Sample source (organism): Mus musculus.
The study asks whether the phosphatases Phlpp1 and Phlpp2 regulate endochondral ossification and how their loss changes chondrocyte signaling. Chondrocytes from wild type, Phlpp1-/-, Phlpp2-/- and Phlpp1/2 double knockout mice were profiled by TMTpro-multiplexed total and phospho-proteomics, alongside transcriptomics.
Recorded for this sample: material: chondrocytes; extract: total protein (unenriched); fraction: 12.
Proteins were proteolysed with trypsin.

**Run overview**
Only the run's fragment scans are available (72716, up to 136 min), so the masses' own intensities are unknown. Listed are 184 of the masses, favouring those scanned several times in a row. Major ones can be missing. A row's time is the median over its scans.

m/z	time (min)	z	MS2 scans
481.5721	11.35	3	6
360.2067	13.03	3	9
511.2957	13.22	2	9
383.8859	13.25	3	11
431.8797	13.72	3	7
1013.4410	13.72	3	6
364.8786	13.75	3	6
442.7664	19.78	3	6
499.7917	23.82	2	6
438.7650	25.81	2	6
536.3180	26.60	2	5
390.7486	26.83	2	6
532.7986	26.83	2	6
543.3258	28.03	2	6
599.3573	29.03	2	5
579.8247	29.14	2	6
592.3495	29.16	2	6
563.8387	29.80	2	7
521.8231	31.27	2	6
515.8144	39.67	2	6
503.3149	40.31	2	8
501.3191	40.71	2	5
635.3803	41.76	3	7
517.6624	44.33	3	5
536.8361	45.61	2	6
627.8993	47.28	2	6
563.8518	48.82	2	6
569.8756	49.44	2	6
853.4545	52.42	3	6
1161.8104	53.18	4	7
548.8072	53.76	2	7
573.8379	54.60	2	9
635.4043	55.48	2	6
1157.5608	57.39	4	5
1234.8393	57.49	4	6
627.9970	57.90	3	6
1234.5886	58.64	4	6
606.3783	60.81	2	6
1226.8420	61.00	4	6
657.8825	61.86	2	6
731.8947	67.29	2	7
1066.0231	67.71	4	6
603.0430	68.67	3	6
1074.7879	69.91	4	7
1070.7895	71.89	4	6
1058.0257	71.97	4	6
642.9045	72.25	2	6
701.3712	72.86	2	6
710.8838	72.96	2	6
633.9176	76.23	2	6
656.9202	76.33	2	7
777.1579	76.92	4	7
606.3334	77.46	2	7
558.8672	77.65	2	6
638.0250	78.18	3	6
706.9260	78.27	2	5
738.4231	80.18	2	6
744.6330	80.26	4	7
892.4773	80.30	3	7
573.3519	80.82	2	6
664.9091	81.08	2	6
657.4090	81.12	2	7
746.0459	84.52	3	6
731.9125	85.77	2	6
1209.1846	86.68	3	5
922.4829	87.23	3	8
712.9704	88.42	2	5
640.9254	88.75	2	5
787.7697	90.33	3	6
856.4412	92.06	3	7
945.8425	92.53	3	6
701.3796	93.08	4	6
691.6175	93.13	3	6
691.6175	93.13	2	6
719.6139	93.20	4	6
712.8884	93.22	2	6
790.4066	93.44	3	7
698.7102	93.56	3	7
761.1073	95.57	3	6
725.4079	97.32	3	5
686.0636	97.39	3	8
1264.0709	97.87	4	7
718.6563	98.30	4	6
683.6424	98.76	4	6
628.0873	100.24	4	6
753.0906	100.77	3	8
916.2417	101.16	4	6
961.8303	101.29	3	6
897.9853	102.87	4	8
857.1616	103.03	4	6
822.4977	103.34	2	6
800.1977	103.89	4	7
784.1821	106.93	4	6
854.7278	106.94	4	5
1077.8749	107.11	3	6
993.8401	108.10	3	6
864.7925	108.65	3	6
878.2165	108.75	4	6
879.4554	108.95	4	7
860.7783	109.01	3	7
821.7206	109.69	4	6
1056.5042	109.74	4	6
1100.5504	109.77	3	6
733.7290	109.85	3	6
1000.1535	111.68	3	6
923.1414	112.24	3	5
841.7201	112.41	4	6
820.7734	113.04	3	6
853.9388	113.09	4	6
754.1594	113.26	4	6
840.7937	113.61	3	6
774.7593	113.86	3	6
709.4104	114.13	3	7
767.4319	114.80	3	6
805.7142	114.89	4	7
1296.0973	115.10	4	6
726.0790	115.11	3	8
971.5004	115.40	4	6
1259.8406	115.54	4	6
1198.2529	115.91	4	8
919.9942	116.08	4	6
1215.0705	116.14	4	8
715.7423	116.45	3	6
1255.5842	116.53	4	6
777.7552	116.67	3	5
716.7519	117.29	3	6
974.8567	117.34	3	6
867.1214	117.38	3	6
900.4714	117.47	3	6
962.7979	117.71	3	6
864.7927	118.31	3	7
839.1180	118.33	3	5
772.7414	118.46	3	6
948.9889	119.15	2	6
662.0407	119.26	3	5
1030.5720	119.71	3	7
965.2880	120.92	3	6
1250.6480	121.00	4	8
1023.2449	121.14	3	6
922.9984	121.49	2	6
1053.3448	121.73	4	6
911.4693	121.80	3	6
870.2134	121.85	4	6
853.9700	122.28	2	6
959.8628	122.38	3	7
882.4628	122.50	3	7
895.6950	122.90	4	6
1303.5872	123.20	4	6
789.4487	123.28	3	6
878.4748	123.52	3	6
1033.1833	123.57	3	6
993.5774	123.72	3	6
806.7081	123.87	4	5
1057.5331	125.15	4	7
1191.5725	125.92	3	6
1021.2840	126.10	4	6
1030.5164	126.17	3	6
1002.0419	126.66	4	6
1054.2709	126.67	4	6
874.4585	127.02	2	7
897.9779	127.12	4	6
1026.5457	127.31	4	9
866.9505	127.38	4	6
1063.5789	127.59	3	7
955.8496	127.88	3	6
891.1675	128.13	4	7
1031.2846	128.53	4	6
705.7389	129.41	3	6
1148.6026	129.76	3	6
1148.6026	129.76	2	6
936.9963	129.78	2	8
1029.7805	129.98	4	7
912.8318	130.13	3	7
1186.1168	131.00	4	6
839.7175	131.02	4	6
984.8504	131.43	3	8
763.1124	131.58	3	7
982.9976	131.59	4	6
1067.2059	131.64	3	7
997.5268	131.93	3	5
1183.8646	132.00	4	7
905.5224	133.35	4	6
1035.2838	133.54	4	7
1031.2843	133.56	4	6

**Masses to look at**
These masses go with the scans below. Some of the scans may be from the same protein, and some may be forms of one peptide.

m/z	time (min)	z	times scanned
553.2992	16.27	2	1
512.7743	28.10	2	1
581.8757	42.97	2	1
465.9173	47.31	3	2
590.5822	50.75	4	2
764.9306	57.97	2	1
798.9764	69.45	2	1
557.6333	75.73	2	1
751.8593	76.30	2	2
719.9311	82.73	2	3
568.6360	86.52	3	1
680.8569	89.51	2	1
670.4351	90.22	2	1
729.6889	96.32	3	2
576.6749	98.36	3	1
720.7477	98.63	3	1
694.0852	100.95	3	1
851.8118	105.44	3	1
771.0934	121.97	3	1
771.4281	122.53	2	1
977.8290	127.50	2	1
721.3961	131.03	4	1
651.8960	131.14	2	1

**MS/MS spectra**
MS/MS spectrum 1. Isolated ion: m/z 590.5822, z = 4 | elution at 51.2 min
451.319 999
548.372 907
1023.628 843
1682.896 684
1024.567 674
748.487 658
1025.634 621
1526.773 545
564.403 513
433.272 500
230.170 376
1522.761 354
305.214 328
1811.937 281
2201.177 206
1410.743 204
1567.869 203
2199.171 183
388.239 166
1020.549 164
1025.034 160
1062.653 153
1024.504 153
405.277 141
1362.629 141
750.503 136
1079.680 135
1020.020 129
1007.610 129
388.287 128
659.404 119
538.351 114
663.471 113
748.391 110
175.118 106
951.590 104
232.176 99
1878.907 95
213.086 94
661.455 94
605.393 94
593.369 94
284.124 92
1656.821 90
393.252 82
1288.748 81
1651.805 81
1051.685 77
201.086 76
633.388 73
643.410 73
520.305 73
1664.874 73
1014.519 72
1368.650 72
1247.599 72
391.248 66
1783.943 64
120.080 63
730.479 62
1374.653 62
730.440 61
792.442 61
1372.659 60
Matches: {"[TMTpro]-GRK[TMTpro]EPEFDDEPK[TMTpro]": 0.90}
Protein: Thyroid hormone receptor-associated protein 3 (Thrap3, Q569Z6)
Peak annotations: 120.080 is immonium F, 305.214 is whole tag, 451.319 is y1, 548.372 is y2, 659.404 is y3-18, 792.442 is y4, 1051.685 is a4, 1062.653 is b4-17, 1079.680 is b4, 1288.748 is b6-17, 1567.869 is b8, 1664.874 is b9-18, 1682.896 is b9, 1783.943 is a10, 1811.937 is b10

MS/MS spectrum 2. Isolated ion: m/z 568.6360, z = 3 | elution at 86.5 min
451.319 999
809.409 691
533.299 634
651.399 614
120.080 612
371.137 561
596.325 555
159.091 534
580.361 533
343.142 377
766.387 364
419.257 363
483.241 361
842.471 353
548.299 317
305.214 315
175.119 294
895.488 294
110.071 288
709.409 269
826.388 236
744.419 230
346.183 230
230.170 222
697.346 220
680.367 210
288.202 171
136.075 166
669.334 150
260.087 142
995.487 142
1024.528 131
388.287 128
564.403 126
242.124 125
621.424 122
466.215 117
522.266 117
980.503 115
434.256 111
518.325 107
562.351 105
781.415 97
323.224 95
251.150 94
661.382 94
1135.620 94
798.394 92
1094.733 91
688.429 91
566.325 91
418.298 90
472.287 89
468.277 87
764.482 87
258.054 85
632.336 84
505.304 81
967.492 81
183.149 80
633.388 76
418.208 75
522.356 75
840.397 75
Matches: {"[TMTpro]-NNFEWILHGNR": 0.99}
Protein: Zinc finger CCCH-type antiviral protein 1 (Zc3hav1, Q3UPF5)
Peak annotations: 110.071 is immonium H, 120.080 is immonium F, 159.091 is immonium W, 175.119 is y1, 242.124 is y4^2, 251.150 is int. LH, 305.214 is whole tag, 346.183 is y3, 419.257 is b1, 466.215 is y4-17, 483.241 is y4, 505.304 is a2, 533.299 is b2, 596.325 is y5, 680.367 is b3, 709.409 is y6, 781.415 is a4, 809.409 is b4, 895.488 is y7, 967.492 is a5, 995.487 is b5, 1024.528 is y8

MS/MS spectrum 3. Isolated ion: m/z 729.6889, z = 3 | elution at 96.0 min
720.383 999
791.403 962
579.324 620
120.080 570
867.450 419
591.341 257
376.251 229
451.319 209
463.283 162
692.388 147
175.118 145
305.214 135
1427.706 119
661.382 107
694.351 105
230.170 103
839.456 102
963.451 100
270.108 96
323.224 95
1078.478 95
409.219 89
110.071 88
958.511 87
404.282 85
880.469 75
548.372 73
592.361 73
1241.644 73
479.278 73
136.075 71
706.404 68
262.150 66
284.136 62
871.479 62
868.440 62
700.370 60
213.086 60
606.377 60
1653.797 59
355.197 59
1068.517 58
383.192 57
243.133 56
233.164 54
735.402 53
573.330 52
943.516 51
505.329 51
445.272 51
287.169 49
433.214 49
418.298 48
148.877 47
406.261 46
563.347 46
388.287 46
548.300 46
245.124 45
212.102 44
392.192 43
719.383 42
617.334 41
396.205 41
Matches: {"[TMTpro]-ASQEFLEDGDPDGLFSR": 0.99}
Protein: Zinc finger CCCH-type antiviral protein 1 (Zc3hav1, Q3UPF5)
Peak annotations: 120.080 is immonium F, 175.118 is y1, 213.086 is int. DP, 243.133 is int. LE, 245.124 is y2-17, 262.150 is y2, 270.108 is int. GDP, 305.214 is whole tag, 376.251 is b1, 383.192 is int. PDGL, 392.192 is y3-17, 396.205 is y7^2, 409.219 is y3, 445.272 is b2-18, 463.283 is b2, 563.347 is a3, 573.330 is b3-18, 579.324 is y5, 591.341 is b3, 692.388 is a4, 694.351 is y6, 720.383 is b4, 791.403 is y7, 839.456 is a5, 867.450 is b5, 963.451 is y9, 1078.478 is y10
Probable second peptide in the scan: [TMTpro]-SSLNSSPWSGLM[Oxidation]ALGNSR [z=3] - 433.214 is y4, 479.278 is b2, 592.361 is b3, 617.334 is y6, 706.404 is b4, 880.469 is b6

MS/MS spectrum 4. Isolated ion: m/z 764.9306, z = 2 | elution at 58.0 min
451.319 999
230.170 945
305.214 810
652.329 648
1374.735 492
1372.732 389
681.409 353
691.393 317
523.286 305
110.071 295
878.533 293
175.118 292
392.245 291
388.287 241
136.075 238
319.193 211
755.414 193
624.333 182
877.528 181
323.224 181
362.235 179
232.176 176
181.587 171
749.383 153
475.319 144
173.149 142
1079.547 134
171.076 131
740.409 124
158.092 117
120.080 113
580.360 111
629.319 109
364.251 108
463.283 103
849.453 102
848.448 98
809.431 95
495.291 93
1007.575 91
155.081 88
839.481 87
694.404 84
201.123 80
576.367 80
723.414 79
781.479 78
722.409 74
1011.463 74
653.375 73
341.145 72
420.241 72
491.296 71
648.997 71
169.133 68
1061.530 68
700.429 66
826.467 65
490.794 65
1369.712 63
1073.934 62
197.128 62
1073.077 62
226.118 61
Matches: {"[TMTpro]-SMEPVTEK[TMTpro]": 0.99}
Protein: Conserved oligomeric Golgi complex subunit 8 (Cog8, Q9JJA2)
Peak annotations: 305.214 is whole tag, 364.251 is a1, 392.245 is b1, 451.319 is y1, 495.291 is a2, 523.286 is b2, 580.360 is y2, 624.333 is a3, 652.329 is b3, 681.409 is y3, 749.383 is b4, 848.448 is b5, 849.453 is b5 isotope, 877.528 is y5

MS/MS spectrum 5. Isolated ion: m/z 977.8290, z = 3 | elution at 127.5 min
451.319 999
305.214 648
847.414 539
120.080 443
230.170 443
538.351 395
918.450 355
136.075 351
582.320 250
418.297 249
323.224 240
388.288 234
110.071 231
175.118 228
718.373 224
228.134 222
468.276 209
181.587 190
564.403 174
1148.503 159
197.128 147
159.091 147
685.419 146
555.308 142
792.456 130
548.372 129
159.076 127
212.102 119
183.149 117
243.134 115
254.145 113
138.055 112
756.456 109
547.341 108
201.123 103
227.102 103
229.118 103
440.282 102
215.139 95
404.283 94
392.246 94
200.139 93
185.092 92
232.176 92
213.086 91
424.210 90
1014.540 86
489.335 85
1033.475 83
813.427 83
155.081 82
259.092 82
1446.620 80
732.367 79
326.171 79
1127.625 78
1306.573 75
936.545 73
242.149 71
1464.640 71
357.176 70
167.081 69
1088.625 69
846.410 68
Matches: {"[TMTpro]-SYYEAN[Deamidated]DSASAINIIEEAFSK[TMTpro]": 0.99}
Protein: General transcription factor IIIC, polypeptide 3 (Gtf3c3, Q3TMP1)
Peak annotations: 120.080 is immonium F, 136.075 is immonium Y, 305.214 is whole tag, 392.246 is b1, 451.319 is y1, 538.351 is y2, 555.308 is b2, 685.419 is y3, 718.373 is b3, 756.456 is y4, 847.414 is b4, 918.450 is b5, 1014.540 is y6, 1033.475 is b6, 1127.625 is y7, 1148.503 is b7, 1306.573 is b9, 1446.620 is b11-18, 1464.640 is b11

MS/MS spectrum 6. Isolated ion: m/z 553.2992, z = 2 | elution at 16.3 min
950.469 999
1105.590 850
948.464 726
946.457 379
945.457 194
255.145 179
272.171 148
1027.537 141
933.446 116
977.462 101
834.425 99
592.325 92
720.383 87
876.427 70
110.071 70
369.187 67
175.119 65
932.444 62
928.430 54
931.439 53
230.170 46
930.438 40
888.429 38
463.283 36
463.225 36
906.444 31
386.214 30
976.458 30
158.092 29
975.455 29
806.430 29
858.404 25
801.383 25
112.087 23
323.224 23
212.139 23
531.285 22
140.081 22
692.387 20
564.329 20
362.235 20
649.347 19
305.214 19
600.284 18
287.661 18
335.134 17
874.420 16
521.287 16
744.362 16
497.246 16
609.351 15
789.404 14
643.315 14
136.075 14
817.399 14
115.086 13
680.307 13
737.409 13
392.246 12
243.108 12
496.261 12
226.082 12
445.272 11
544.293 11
Matches: {"[TMTpro]-GTEQNPR": 0.99}
Protein: Sodium channel modifier 1 (Scnm1, Q8K136)
Peak annotations: 112.087 is immonium R-17, 158.092 is y1-17, 175.119 is y1, 255.145 is y2-17, 272.171 is y2, 305.214 is whole tag, 362.235 is b1, 369.187 is y3-17, 386.214 is y3, 445.272 is b2-18, 463.283 is b2, 496.261 is y4-18, 497.246 is y4-17, 544.293 is p-18^2, 564.329 is a3, 592.325 is b3, 643.315 is y5, 692.387 is a4, 720.383 is b4, 744.362 is y6, 806.430 is a5, 817.399 is b5-17, 834.425 is b5, 1105.590 is p

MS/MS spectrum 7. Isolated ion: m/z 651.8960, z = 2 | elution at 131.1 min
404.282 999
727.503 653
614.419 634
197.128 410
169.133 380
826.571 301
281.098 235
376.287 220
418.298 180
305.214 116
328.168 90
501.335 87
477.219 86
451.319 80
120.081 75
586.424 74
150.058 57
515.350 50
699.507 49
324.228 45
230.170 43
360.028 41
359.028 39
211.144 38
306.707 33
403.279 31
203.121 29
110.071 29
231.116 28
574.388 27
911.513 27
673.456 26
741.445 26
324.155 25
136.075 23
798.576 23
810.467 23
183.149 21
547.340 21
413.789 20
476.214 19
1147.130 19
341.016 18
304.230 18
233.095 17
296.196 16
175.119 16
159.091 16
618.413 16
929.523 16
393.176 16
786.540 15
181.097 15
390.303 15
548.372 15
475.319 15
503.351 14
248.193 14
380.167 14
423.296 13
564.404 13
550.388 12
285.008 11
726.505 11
Matches: {"[TMTpro]-VPIIVPVMM": 0.99}
Protein: AP-3 complex subunit beta-1 (Ap3b1, Q9Z1T1)
Peak annotations: 150.058 is y1, 169.133 is int. VP-28, 183.149 is int. PI-28, 197.128 is int. VP, 203.121 is int. VM-28, 211.144 is int. PI, 231.116 is int. VM, 281.098 is y2, 296.196 is int. VPV, 305.214 is whole tag, 324.228 is int. PII, 328.168 is int. PVM, 376.287 is a1, 380.167 is y3, 404.282 is b1, 423.296 is int. PIIV, 477.219 is y4, 501.335 is b2, 586.424 is a3, 614.419 is b3, 699.507 is a4, 727.503 is b4, 798.576 is a5, 826.571 is b5

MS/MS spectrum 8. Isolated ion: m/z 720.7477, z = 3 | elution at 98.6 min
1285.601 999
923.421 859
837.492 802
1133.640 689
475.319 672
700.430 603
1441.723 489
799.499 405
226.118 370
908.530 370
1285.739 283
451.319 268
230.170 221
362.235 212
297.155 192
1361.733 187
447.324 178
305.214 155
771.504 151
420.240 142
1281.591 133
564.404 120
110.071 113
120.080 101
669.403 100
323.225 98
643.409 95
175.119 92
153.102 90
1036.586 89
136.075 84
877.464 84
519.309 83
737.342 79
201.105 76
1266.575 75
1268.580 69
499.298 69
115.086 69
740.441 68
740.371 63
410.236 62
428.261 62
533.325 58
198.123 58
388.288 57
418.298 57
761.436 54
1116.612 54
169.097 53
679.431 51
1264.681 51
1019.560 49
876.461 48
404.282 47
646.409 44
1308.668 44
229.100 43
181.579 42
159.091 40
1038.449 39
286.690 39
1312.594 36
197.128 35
Matches: {"[TMTpro]-GIPAGVPMPQAPAGLAGPVR": 0.99}
Protein: Small nuclear ribonucleoprotein-associated protein B (Snrpb, P27048)
Peak annotations: 169.097 is int. PA, 175.119 is y1, 197.128 is int. VP, 198.123 is int. PQ-28, 201.105 is int. PM-28, 226.118 is int. PQ, 229.100 is int. PM, 297.155 is int. PQA, 305.214 is whole tag, 362.235 is b1, 410.236 is int. PAGLA, 428.261 is y4, 447.324 is a2, 475.319 is b2, 499.298 is y5, 643.409 is b4, 669.403 is y7, 700.430 is b5, 740.441 is y8, 771.504 is a6, 799.499 is b6, 837.492 is y9, 908.530 is y10, 1019.560 is y11-17, 1036.586 is y11, 1116.612 is y12-17, 1133.640 is y12, 1264.681 is y13, 1361.733 is y14

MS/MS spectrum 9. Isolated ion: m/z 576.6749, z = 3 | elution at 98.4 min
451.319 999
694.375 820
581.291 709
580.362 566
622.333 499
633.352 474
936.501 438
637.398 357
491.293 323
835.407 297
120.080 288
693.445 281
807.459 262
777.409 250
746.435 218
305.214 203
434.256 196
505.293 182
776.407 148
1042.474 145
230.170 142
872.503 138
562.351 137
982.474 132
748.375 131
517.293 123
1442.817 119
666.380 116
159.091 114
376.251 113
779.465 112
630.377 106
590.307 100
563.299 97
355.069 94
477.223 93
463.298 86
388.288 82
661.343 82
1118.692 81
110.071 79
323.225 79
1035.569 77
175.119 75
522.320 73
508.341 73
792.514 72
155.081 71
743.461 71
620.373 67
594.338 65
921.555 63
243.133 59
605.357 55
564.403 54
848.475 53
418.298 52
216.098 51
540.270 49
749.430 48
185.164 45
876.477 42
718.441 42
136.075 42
Matches: {"[TMTpro]-EM[Oxidation]LIEVIEK[TMTpro]": 0.99}
Protein: AP-3 complex subunit beta-1 (Ap3b1, Q9Z1T1)
Peak annotations: 243.133 is int. IE, 305.214 is whole tag, 434.256 is b1, 451.319 is y1, 517.293 is b2-64, 562.351 is y2-18, 580.362 is y2, 581.291 is b2, 630.377 is b3-64, 666.380 is a3, 693.445 is y3, 694.375 is b3, 743.461 is b4-64, 779.465 is a4, 792.514 is y4, 807.459 is b4, 872.503 is b5-64, 921.555 is y5, 936.501 is b5, 1035.569 is b6

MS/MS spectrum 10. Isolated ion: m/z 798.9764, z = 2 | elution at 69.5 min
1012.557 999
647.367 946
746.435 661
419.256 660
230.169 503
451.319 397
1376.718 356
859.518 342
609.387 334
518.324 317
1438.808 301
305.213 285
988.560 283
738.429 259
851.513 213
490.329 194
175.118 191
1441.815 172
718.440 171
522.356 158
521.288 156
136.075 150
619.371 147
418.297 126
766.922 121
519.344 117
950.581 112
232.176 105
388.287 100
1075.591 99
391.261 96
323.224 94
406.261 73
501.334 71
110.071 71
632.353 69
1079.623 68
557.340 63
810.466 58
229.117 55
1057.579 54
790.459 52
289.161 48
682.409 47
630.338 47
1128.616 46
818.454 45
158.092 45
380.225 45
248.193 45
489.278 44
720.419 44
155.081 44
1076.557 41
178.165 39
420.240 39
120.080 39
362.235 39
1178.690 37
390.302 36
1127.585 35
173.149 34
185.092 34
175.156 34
Matches: {"[TMTpro]-NVEVIESAK[TMTpro]": 0.99}
Protein: AP-3 complex subunit beta-1 (Ap3b1, Q9Z1T1)
Peak annotations: 229.117 is int. VE, 305.213 is whole tag, 391.261 is a1, 419.256 is b1, 451.319 is y1, 490.329 is a2, 518.324 is b2, 522.356 is y2, 609.387 is y3, 619.371 is a3, 630.338 is b3-17, 647.367 is b3, 718.440 is a4, 720.419 is y4-18, 738.429 is y4, 746.435 is b4, 790.459 is p-17^2, 851.513 is y5, 859.518 is b5, 950.581 is y6, 988.560 is b6, 1057.579 is b7-18, 1075.591 is b7, 1079.623 is y7, 1128.616 is b8-18, 1178.690 is y8

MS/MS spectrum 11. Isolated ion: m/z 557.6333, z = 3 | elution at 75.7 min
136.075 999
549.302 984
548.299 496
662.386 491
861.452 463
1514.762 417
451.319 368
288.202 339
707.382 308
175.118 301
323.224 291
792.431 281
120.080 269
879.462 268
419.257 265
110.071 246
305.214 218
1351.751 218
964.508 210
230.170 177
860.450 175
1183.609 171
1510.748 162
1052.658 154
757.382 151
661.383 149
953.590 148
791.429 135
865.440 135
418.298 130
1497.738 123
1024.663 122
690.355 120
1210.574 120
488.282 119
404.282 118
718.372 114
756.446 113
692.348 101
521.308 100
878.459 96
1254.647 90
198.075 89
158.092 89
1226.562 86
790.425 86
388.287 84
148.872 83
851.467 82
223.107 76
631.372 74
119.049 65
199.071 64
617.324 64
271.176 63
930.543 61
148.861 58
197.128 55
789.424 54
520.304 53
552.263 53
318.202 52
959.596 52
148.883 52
Matches: {"[TMTpro]-RMDVFTEAELR": 0.99}
Protein: Conserved oligomeric Golgi complex subunit 8 (Cog8, Q9JJA2)
Peak annotations: 120.080 is immonium F, 158.092 is y1-17, 175.118 is y1, 271.176 is y2-17, 288.202 is y2, 305.214 is whole tag, 488.282 is y4, 617.324 is y5, 690.355 is b3-17, 692.348 is b9^2, 707.382 is b3, 718.372 is y6, 789.424 is b4-17, 865.440 is y7, 964.508 is y8, 1183.609 is b7, 1210.574 is y10, 1254.647 is b8

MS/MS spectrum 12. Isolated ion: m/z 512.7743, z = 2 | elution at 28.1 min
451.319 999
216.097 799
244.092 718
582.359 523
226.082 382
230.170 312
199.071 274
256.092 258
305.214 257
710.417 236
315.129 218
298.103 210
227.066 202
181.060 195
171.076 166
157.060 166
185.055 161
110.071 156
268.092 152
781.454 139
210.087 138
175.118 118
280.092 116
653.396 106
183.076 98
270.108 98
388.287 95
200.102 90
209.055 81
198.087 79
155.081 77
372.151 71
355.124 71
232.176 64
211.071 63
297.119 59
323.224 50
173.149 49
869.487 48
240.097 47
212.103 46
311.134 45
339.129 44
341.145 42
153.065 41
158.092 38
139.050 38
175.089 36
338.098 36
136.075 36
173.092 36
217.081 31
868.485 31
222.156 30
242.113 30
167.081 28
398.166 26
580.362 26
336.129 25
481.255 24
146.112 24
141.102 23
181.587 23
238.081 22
Matches: {"NEAGAMK[TMTpro]": 0.98}
Protein: Zinc finger CCCH-type antiviral protein 1 (Zc3hav1, Q3UPF5)
Peak annotations: 200.102 is int. AGA, 216.097 is a2, 226.082 is b2-18, 227.066 is b2-17, 244.092 is b2, 297.119 is b3-18, 298.103 is b3-17, 305.214 is whole tag, 315.129 is b3, 355.124 is b4-17, 372.151 is b4, 451.319 is y1, 582.359 is y2, 653.396 is y3, 710.417 is y4, 781.454 is y5

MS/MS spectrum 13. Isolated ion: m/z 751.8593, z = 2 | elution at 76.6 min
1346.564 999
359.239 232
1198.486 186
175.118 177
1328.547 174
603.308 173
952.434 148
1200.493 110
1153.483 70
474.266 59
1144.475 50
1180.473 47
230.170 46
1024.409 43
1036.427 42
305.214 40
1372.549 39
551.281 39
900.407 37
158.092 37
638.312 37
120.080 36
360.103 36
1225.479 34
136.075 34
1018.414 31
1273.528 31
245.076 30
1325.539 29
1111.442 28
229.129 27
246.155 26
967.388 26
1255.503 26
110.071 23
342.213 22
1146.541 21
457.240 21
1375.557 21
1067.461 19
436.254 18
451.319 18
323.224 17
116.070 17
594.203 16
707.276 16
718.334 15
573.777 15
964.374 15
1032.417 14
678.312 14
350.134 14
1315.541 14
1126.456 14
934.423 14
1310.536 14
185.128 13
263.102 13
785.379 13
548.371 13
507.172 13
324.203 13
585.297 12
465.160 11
Matches: {"[TMTpro]-MDSFDEDLAR": 0.99}
Protein: Thyroid hormone receptor-associated protein 3 (Thrap3, Q569Z6)
Peak annotations: 120.080 is immonium F, 158.092 is y1-17, 175.118 is y1, 229.129 is y2-17, 246.155 is y2, 305.214 is whole tag, 342.213 is y3-17, 350.134 is int. DSF, 359.239 is y3, 360.103 is int. DED, 436.254 is b1, 457.240 is y4-17, 465.160 is int. DSFD, 474.266 is y4, 507.172 is int. FDED, 551.281 is b2, 585.297 is y5-18, 603.308 is y5, 638.312 is b3, 718.334 is y6, 785.379 is b4, 900.407 is b5, 934.423 is y8-18, 952.434 is y8, 1067.461 is y9, 1126.456 is b7-18, 1144.475 is b7

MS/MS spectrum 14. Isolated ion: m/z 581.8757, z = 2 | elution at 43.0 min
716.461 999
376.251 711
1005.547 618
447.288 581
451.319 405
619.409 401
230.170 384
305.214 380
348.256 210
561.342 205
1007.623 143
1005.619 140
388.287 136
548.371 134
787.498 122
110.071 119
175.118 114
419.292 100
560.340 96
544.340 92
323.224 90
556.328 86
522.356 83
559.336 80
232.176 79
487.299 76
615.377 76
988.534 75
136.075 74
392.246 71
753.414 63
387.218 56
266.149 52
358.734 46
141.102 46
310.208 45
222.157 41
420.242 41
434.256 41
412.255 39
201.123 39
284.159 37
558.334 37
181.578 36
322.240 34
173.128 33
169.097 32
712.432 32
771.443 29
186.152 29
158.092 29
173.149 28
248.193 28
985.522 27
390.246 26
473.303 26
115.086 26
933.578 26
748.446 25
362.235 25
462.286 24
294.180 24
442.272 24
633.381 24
Matches: none found

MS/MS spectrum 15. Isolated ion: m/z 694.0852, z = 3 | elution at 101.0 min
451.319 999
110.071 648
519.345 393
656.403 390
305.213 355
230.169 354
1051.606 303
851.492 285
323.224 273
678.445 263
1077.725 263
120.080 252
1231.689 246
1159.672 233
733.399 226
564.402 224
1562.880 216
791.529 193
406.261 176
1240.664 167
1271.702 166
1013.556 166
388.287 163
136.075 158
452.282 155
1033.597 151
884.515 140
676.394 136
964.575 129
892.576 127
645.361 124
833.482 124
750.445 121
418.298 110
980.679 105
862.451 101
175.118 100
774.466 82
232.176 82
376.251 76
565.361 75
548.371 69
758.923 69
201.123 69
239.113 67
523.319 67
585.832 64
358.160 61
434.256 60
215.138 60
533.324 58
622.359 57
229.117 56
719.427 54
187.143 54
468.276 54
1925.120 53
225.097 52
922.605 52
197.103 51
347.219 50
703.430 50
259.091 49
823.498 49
Matches: {"[TMTpro]-FQLGTLSHTLNIK[TMTpro]": 0.98}
Protein: AP-3 complex subunit beta-1 (Ap3b1, Q9Z1T1)
Peak annotations: 110.071 is immonium H, 120.080 is immonium F, 187.143 is int. TL-28, 197.103 is int. SH-28, 201.123 is int. LS, 215.138 is int. TL, 225.097 is int. SH, 239.113 is int. HT, 305.213 is whole tag, 451.319 is y1, 452.282 is b1, 564.402 is y2, 585.832 is b8-18^2, 645.361 is b9^2, 676.394 is b3-17, 678.445 is y3, 750.445 is b4, 758.923 is b11^2, 791.529 is y4, 823.498 is a5, 833.482 is b5-18, 851.492 is b5, 892.576 is y5, 964.575 is b6, 1033.597 is b7-18, 1051.606 is b7, 1271.702 is b9-18

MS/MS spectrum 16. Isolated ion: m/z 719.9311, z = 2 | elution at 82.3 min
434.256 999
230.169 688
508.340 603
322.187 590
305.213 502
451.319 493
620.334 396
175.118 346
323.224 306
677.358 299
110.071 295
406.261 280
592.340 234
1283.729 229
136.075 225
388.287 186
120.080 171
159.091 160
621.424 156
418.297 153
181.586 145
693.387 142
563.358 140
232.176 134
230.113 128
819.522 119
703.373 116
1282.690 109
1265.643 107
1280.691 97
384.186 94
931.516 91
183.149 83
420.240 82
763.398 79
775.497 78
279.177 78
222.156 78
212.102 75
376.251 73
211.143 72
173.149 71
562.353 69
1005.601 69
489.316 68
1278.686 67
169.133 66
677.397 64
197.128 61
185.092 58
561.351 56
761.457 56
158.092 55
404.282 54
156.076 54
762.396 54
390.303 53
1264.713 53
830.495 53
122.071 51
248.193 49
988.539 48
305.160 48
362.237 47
Matches: {"[TMTpro]-EWTPLGK[TMTpro]": 0.95}
Protein: AP-3 complex subunit beta-1 (Ap3b1, Q9Z1T1)
Peak annotations: 159.091 is immonium W, 305.213 is whole tag, 406.261 is a1, 434.256 is b1, 451.319 is y1, 508.340 is y2, 592.340 is a2, 620.334 is b2, 621.424 is y3, 693.387 is a3, 703.373 is b3-18, 819.522 is y5, 931.516 is b5, 988.539 is b6, 1005.601 is y6

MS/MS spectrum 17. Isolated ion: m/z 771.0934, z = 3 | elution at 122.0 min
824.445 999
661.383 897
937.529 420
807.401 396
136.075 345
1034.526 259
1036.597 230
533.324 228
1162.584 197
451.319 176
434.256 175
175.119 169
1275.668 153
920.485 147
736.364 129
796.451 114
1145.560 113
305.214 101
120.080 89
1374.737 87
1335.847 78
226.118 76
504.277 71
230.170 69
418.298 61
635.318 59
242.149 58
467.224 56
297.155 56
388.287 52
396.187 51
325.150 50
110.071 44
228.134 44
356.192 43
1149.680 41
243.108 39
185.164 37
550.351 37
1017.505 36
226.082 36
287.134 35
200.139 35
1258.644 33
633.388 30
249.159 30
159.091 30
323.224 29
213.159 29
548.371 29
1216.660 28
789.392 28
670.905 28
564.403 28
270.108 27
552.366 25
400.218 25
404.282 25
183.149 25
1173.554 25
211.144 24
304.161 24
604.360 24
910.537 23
Matches: {"[TMTpro]-EVQYIVLQNIATMSIER": 0.99}
Protein: AP-3 complex subunit beta-1 (Ap3b1, Q9Z1T1)
Peak annotations: 136.075 is immonium Y, 175.119 is y1, 185.164 is int. IV-28, 200.139 is int. VQ-28, 213.159 is int. IV, 228.134 is int. VQ, 242.149 is int. LQ, 243.108 is int. QN, 287.134 is y2-17, 304.161 is y2, 305.214 is whole tag, 356.192 is int. LQN, 400.218 is y3-17, 434.256 is b1, 504.277 is y4, 533.324 is b2, 633.388 is a3, 635.318 is y5, 661.383 is b3, 736.364 is y6, 789.392 is y7-18, 796.451 is a4, 807.401 is y7, 824.445 is b4, 920.485 is y8, 937.529 is b5, 1017.505 is y9-17, 1034.526 is y9, 1036.597 is b6, 1145.560 is y10-17, 1149.680 is b7, 1162.584 is y10, 1258.644 is y11-17, 1275.668 is y11, 1374.737 is y12

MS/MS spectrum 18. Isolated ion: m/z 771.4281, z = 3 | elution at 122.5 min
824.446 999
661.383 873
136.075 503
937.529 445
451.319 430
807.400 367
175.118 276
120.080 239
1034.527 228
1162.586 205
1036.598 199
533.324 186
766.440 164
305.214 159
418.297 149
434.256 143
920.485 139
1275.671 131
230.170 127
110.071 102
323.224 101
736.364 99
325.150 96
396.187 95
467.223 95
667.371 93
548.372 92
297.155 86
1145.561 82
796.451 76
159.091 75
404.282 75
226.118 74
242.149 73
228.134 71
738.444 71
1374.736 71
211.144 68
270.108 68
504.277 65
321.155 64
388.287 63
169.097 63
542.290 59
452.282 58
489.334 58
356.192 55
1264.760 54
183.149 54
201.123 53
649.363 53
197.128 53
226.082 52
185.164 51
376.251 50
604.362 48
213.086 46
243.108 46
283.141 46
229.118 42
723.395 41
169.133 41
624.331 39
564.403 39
Matches: {"[TMTpro]-EVQYIVLQNIATMSIER picked at isotope +1": 0.99}
Protein: AP-3 complex subunit beta-1 (Ap3b1, Q9Z1T1)
Peak annotations: 136.075 is immonium Y, 175.118 is y1, 201.123 is int. SI, 228.134 is int. VQ, 242.149 is int. LQ, 243.108 is int. QN, 305.214 is whole tag, 356.192 is int. LQN, 434.256 is b1, 504.277 is y4, 533.324 is b2, 661.383 is b3, 736.364 is y6, 796.451 is a4, 807.400 is y7, 824.446 is b4, 920.485 is y8, 937.529 is b5, 1034.527 is y9, 1036.598 is b6, 1145.561 is y10-17, 1162.586 is y10, 1275.671 is y11, 1374.736 is y12

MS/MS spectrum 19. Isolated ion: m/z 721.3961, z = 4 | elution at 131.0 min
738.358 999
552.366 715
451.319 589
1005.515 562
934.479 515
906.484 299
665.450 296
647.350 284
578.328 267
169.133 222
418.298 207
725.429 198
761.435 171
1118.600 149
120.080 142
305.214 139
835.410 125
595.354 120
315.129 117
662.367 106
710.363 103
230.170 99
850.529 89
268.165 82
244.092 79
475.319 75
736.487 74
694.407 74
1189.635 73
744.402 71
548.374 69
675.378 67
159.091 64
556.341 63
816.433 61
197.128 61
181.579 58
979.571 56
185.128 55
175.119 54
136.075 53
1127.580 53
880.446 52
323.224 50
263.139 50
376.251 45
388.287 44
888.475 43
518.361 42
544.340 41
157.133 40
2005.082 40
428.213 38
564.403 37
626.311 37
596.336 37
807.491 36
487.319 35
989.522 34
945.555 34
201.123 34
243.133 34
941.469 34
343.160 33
Matches: {"[TMTpro]-LC[Carbamidomethyl]C[Carbamidomethyl]PVALAQDVTGTLENALTK[TMTpro]": 0.99}
Protein: Conserved oligomeric Golgi complex subunit 8 (Cog8, Q9JJA2)
Peak annotations: 157.133 is int. AL-28, 169.133 is int. PV-28, 185.128 is int. AL, 197.128 is int. PV, 201.123 is int. VT, 243.133 is int. LE, 244.092 is int. QD, 268.165 is int. PVA, 305.214 is whole tag, 315.129 is int. AQD, 343.160 is int. QDV, 418.298 is b1, 428.213 is int. LAQD, 451.319 is y1, 552.366 is y2, 578.328 is b2, 665.450 is y3, 710.363 is a3, 736.487 is y4, 738.358 is b3, 835.410 is b4, 850.529 is y5, 906.484 is a5, 934.479 is b5, 979.571 is y6, 1005.515 is b6, 1118.600 is b7, 1189.635 is b8

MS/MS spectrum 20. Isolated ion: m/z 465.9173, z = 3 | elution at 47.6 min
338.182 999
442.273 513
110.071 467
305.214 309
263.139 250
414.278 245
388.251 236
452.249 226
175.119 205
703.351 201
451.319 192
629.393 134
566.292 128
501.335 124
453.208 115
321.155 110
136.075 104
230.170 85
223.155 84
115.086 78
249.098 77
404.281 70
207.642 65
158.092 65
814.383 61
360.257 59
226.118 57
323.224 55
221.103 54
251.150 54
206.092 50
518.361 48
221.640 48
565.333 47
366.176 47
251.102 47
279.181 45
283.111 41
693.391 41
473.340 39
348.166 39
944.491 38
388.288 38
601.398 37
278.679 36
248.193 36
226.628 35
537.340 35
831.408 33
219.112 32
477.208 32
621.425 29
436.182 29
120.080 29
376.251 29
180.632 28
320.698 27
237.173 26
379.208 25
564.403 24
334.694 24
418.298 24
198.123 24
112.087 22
Matches: {"[TMTpro]-M[Oxidation]LQHIDYR": 0.99}
Protein: Small nuclear ribonucleoprotein-associated protein B (Snrpb, P27048) (or a close relative)
Peak annotations: 110.071 is immonium H, 112.087 is immonium R-17, 136.075 is immonium Y, 158.092 is y1-17, 175.119 is y1, 223.155 is int. HI-28, 251.150 is int. HI, 305.214 is whole tag, 321.155 is y2-17, 338.182 is y2, 366.176 is int. HID, 379.208 is int. LQH, 436.182 is y3-17, 452.249 is b1, 453.208 is y3, 501.335 is b2-64, 537.340 is a2, 565.333 is b2, 566.292 is y4, 629.393 is b3-64, 693.391 is b3, 703.351 is y5, 814.383 is y6-17, 831.408 is y6, 944.491 is y7

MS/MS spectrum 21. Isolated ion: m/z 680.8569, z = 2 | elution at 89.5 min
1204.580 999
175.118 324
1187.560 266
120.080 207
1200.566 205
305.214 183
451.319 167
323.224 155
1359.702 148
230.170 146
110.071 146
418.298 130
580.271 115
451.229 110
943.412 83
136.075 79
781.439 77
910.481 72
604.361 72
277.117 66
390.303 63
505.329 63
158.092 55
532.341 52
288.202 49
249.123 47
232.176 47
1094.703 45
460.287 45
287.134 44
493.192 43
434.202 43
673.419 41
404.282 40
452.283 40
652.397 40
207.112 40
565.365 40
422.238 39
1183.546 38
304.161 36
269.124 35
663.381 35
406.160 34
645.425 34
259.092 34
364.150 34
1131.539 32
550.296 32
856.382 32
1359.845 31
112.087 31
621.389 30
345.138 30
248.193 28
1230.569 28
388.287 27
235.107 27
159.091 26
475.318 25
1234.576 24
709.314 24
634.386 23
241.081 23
Matches: {"[TMTpro]-ISFEEFER": 0.99}
Protein: General transcription factor IIIC, polypeptide 3 (Gtf3c3, Q3TMP1)
Peak annotations: 112.087 is immonium R-17, 120.080 is immonium F, 158.092 is y1-17, 175.118 is y1, 287.134 is y2-17, 304.161 is y2, 305.214 is whole tag, 364.150 is int. SFE, 390.303 is a1, 406.160 is int. FEE, 418.298 is b1, 434.202 is y3-17, 451.229 is y3, 493.192 is int. SFEE, 505.329 is b2, 580.271 is y4, 634.386 is b3-18, 652.397 is b3, 709.314 is y5, 781.439 is b4, 856.382 is y6, 910.481 is b5, 943.412 is y7

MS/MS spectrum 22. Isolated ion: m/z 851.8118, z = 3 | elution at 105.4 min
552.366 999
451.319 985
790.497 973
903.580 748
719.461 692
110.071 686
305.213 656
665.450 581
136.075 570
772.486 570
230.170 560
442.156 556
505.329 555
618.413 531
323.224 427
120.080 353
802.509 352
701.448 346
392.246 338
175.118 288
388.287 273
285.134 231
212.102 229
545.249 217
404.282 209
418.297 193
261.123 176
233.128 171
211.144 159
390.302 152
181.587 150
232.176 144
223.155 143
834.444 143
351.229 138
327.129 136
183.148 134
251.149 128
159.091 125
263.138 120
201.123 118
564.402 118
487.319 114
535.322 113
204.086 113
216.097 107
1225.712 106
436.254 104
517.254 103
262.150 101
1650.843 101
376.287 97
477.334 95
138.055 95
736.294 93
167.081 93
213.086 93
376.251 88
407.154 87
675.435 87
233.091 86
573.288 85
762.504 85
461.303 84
Matches: {"[TMTpro]-SILTAIPNDDPYFHITK[TMTpro]": 0.99}
Protein: Conserved oligomeric Golgi complex subunit 8 (Cog8, Q9JJA2)
Peak annotations: 110.071 is immonium H, 120.080 is immonium F, 136.075 is immonium Y, 183.148 is int. IP-28, 211.144 is int. IP, 212.102 is int. PN, 213.086 is int. DP, 223.155 is int. HI-28, 233.128 is int. PY-28, 251.149 is int. HI, 261.123 is int. PY, 285.134 is int. FH, 305.213 is whole tag, 327.129 is int. PND, 392.246 is b1, 442.156 is int. PNDD, 451.319 is y1, 477.334 is a2, 487.319 is b2-18, 505.329 is b2, 545.249 is int. PYFH, 552.366 is y2, 618.413 is b3, 665.450 is y3, 701.448 is b4-18, 719.461 is b4, 762.504 is a5, 772.486 is b5-18, 790.497 is b5, 802.509 is y4, 903.580 is b6, 1650.843 is y11

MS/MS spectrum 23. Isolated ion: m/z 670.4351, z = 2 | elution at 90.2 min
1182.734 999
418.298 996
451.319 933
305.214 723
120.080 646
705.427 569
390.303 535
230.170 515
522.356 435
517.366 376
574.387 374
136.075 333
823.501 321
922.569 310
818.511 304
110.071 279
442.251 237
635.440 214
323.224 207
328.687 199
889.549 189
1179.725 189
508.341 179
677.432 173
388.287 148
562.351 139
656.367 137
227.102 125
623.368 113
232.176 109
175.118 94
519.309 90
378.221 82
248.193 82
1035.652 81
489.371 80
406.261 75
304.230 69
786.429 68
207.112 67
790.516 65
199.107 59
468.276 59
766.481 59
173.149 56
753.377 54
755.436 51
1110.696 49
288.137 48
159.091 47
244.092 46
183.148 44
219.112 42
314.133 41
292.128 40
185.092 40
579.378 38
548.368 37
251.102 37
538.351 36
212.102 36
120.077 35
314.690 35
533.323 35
Matches: {"[TMTpro]-IVGMIAK[TMTpro]": 0.99}
Protein: AP-3 complex subunit beta-1 (Ap3b1, Q9Z1T1)
Peak annotations: 288.137 is int. VGM, 305.214 is whole tag, 390.303 is a1, 418.298 is b1, 451.319 is y1, 489.371 is a2, 517.366 is b2, 522.356 is y2, 574.387 is b3, 635.440 is y3, 677.432 is a4, 705.427 is b4, 766.481 is y4, 790.516 is a5, 818.511 is b5, 823.501 is y5, 889.549 is b6, 922.569 is y6

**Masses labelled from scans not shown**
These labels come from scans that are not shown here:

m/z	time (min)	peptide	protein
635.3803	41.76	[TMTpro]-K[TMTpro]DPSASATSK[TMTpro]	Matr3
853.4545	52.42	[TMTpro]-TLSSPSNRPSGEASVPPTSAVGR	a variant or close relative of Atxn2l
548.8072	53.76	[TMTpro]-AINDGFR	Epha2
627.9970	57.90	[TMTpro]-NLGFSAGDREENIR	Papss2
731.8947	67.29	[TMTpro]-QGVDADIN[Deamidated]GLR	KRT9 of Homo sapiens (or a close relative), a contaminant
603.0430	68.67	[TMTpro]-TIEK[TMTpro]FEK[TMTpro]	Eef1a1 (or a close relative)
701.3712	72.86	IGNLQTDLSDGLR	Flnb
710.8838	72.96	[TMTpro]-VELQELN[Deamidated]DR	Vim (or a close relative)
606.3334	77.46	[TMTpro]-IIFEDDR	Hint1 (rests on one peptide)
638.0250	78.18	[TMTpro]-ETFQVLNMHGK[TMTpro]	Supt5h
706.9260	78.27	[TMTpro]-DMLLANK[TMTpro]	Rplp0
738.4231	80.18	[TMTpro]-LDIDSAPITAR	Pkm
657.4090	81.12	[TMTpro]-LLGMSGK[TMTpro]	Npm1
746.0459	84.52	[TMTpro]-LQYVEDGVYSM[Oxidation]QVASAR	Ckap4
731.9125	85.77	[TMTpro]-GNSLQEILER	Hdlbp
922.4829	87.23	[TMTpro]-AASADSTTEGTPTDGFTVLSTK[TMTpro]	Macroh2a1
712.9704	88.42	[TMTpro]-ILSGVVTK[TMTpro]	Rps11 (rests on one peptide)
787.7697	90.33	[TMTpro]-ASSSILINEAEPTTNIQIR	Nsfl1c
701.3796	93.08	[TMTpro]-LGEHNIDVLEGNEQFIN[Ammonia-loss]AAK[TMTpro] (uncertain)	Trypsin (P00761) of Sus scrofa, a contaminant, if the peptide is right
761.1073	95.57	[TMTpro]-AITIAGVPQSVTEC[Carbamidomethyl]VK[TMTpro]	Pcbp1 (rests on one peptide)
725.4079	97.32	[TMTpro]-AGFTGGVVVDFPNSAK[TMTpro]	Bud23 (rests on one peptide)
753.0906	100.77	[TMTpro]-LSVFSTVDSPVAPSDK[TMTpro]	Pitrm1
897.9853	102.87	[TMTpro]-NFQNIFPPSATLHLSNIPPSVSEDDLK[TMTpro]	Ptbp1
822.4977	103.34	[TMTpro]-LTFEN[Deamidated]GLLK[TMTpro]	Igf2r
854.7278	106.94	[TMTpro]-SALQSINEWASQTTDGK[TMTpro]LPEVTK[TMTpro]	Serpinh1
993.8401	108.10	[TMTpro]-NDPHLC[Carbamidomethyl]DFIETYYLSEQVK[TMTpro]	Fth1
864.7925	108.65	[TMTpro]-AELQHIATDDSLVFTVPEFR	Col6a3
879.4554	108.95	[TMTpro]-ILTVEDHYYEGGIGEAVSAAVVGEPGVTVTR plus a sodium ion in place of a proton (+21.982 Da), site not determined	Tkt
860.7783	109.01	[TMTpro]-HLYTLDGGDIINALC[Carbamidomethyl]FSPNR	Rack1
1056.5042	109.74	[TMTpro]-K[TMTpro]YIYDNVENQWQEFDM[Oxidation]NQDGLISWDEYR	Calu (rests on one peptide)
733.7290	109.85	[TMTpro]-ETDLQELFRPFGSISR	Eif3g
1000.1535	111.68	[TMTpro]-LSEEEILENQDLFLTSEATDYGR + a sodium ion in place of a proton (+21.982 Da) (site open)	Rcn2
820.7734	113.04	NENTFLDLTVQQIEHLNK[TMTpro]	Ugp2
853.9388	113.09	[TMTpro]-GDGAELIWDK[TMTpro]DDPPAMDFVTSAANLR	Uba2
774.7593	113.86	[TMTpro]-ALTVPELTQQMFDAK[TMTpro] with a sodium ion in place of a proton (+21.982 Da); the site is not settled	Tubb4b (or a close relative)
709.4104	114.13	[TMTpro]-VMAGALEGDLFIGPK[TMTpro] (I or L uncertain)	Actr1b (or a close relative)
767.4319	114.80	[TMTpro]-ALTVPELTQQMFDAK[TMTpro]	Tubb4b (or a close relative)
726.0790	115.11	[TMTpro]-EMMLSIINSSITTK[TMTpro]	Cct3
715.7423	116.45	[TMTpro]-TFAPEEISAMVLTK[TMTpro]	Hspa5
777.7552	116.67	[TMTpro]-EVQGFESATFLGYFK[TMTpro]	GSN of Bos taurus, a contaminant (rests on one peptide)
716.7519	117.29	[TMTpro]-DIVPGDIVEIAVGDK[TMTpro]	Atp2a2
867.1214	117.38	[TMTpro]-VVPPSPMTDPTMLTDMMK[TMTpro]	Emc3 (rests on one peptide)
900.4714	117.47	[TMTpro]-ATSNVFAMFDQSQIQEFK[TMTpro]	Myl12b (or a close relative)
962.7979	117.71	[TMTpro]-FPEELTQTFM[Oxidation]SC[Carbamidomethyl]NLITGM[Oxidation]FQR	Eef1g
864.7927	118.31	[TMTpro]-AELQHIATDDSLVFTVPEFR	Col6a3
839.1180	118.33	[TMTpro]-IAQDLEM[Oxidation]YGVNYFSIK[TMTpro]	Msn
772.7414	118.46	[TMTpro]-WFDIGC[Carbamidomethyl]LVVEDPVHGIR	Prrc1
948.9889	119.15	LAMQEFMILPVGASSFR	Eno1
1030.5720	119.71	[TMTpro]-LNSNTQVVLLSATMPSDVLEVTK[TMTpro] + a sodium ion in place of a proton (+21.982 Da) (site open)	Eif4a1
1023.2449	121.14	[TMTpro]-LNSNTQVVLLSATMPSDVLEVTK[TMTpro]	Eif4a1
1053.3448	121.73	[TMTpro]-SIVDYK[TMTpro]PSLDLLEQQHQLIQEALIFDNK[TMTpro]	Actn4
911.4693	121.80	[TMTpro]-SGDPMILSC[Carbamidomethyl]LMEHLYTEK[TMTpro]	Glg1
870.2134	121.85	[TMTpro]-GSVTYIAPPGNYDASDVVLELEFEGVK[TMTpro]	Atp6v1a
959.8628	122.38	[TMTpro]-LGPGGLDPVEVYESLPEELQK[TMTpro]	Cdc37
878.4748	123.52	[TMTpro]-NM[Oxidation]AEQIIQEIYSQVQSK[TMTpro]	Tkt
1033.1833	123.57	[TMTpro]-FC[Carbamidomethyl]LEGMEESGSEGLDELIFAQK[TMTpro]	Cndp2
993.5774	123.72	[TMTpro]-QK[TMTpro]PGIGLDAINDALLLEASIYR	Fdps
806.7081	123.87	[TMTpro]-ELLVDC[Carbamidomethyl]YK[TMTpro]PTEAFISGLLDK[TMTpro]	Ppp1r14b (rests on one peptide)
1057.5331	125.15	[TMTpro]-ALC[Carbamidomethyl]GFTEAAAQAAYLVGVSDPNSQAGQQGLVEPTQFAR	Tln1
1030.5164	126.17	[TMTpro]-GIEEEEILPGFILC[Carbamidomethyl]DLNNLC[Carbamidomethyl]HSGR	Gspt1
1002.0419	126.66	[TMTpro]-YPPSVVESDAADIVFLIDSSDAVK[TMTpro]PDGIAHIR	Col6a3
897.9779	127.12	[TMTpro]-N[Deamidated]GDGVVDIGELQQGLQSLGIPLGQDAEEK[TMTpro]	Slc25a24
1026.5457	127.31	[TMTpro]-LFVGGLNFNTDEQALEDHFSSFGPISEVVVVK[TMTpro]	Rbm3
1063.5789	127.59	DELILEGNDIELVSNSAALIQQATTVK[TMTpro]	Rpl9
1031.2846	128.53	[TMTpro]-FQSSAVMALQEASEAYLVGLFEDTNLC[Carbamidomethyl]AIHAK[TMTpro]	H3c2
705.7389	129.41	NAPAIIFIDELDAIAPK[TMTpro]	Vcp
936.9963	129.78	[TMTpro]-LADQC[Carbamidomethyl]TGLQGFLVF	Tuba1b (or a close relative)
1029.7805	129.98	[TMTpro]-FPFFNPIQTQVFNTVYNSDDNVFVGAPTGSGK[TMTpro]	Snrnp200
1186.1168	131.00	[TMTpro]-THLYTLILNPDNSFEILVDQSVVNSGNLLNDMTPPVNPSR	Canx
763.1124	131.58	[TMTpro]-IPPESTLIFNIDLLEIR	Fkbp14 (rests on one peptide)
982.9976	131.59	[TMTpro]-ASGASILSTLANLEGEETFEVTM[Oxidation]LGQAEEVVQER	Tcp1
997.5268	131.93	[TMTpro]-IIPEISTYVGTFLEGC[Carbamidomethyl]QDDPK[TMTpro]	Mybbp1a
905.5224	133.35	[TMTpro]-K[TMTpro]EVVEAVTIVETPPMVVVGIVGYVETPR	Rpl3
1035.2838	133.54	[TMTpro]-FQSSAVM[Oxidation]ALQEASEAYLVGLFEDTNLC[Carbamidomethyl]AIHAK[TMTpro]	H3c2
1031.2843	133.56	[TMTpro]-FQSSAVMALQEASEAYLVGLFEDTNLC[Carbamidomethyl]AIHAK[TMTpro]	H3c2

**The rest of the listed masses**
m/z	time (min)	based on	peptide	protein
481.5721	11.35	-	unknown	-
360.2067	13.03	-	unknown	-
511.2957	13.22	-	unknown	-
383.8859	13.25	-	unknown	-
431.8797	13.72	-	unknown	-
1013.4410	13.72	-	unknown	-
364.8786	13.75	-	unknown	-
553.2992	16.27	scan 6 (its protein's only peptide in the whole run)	[TMTpro]-GTEQNPR	Scnm1 (rests on one peptide)
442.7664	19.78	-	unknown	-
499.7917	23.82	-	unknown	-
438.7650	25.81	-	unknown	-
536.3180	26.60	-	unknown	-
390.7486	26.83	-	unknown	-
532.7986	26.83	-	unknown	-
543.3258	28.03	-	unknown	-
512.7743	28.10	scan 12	NEAGAMK[TMTpro]	Zc3hav1
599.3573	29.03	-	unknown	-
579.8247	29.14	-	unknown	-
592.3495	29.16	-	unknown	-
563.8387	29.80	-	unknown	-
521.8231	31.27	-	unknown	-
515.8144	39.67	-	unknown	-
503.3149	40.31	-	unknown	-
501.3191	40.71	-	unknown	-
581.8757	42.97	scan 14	unknown	-
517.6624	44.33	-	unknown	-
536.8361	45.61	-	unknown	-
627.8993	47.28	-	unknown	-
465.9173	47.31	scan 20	[TMTpro]-M[Oxidation]LQHIDYR	Snrpb (or a close relative)
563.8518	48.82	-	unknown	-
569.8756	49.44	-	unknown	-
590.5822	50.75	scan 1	[TMTpro]-GRK[TMTpro]EPEFDDEPK[TMTpro]	Thrap3
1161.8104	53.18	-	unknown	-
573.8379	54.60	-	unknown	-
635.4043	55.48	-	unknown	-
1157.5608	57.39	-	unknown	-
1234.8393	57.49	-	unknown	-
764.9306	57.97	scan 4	[TMTpro]-SMEPVTEK[TMTpro]	Cog8
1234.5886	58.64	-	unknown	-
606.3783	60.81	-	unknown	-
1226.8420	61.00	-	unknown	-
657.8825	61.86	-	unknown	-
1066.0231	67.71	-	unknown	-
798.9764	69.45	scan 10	[TMTpro]-NVEVIESAK[TMTpro]	Ap3b1
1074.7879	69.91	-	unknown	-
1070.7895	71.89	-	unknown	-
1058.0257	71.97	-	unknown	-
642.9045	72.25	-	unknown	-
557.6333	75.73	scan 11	[TMTpro]-RMDVFTEAELR	Cog8
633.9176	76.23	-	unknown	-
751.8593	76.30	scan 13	[TMTpro]-MDSFDEDLAR	Thrap3
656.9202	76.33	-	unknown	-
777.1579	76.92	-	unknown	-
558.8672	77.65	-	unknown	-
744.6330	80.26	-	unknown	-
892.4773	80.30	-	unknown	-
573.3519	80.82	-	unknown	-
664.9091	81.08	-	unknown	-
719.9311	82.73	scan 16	[TMTpro]-EWTPLGK[TMTpro]	Ap3b1
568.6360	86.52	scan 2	[TMTpro]-NNFEWILHGNR	Zc3hav1
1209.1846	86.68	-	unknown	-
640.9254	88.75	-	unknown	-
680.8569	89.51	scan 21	[TMTpro]-ISFEEFER	Gtf3c3
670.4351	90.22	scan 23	[TMTpro]-IVGMIAK[TMTpro]	Ap3b1
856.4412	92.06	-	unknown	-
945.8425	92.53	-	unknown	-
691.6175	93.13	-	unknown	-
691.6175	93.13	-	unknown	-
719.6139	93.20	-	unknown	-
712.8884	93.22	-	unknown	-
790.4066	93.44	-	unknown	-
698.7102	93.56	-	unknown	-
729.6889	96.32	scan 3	[TMTpro]-ASQEFLEDGDPDGLFSR	Zc3hav1
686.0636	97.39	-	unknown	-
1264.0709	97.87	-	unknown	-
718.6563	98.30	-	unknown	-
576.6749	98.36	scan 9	[TMTpro]-EM[Oxidation]LIEVIEK[TMTpro]	Ap3b1
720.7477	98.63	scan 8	[TMTpro]-GIPAGVPMPQAPAGLAGPVR	Snrpb
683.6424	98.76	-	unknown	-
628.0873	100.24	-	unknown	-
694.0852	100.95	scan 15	[TMTpro]-FQLGTLSHTLNIK[TMTpro]	Ap3b1
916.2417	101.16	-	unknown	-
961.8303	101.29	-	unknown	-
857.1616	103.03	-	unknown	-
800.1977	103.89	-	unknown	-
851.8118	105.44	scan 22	[TMTpro]-SILTAIPNDDPYFHITK[TMTpro]	Cog8
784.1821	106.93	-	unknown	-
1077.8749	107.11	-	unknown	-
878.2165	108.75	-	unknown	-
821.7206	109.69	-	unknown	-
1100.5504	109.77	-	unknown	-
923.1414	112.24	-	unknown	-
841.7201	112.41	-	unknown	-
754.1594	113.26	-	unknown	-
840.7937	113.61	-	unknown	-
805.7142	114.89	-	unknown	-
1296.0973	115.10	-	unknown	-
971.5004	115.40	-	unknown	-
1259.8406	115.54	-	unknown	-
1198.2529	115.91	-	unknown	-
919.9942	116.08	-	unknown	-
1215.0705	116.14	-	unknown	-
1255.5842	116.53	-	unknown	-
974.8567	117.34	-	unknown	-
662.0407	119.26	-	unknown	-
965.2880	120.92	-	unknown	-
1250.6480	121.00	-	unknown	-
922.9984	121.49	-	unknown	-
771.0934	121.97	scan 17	[TMTpro]-EVQYIVLQNIATMSIER	Ap3b1
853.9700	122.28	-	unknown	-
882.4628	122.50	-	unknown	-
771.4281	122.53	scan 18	[TMTpro]-EVQYIVLQNIATMSIER picked at isotope +1	Ap3b1
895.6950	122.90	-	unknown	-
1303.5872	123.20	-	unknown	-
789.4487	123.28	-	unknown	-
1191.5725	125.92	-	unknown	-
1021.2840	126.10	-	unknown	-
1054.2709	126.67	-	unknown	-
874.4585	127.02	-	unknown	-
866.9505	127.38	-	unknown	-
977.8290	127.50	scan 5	[TMTpro]-SYYEAN[Deamidated]DSASAINIIEEAFSK[TMTpro]	Gtf3c3
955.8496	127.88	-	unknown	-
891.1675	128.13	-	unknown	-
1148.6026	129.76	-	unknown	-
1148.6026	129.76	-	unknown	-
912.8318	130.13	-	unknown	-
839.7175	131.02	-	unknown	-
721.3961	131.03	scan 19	[TMTpro]-LC[Carbamidomethyl]C[Carbamidomethyl]PVALAQDVTGTLENALTK[TMTpro]	Cog8
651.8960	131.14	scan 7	[TMTpro]-VPIIVPVMM	Ap3b1
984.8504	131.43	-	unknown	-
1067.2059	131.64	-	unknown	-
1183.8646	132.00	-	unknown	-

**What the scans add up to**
- Scans 1 and 13: 2 peptides of Thyroid hormone receptor-associated protein 3 (Thrap3, Q569Z6). These scans cover residues 437-448 and 570-579 of its 951 residues.
- Scans 2, 3 and 12: 3 peptides of Zinc finger CCCH-type antiviral protein 1 (Zc3hav1, Q3UPF5). These scans cover residues 323-339, 362-368 and 891-901 of its 946 residues.
- Scans 4, 11, 19 and 22: 4 peptides of Conserved oligomeric Golgi complex subunit 8 (Cog8, Q9JJA2). These scans cover residues 240-250, 263-279, 457-477 and 593-600 of its 640 residues.
- Scans 5 and 21: 2 peptides of General transcription factor IIIC, polypeptide 3 (Gtf3c3, Q3TMP1). These scans cover residues 16-23 and 295-315 of its 882 residues.
- Scans 7, 9, 10, 15, 16, 17, 18 and 23: 7 peptides of AP-3 complex subunit beta-1 (Ap3b1, Q9Z1T1). These scans cover residues 66-72, 144-152, 186-194, 349-365, 618-630 and 651-666 of its 1105 residues.
- Scans 8 and 20: 2 peptides of Small nuclear ribonucleoprotein-associated protein B (Snrpb, P27048). These scans cover residues 9-16 and 113-132 of its 231 residues. 1 of the peptides could also come from a close relative.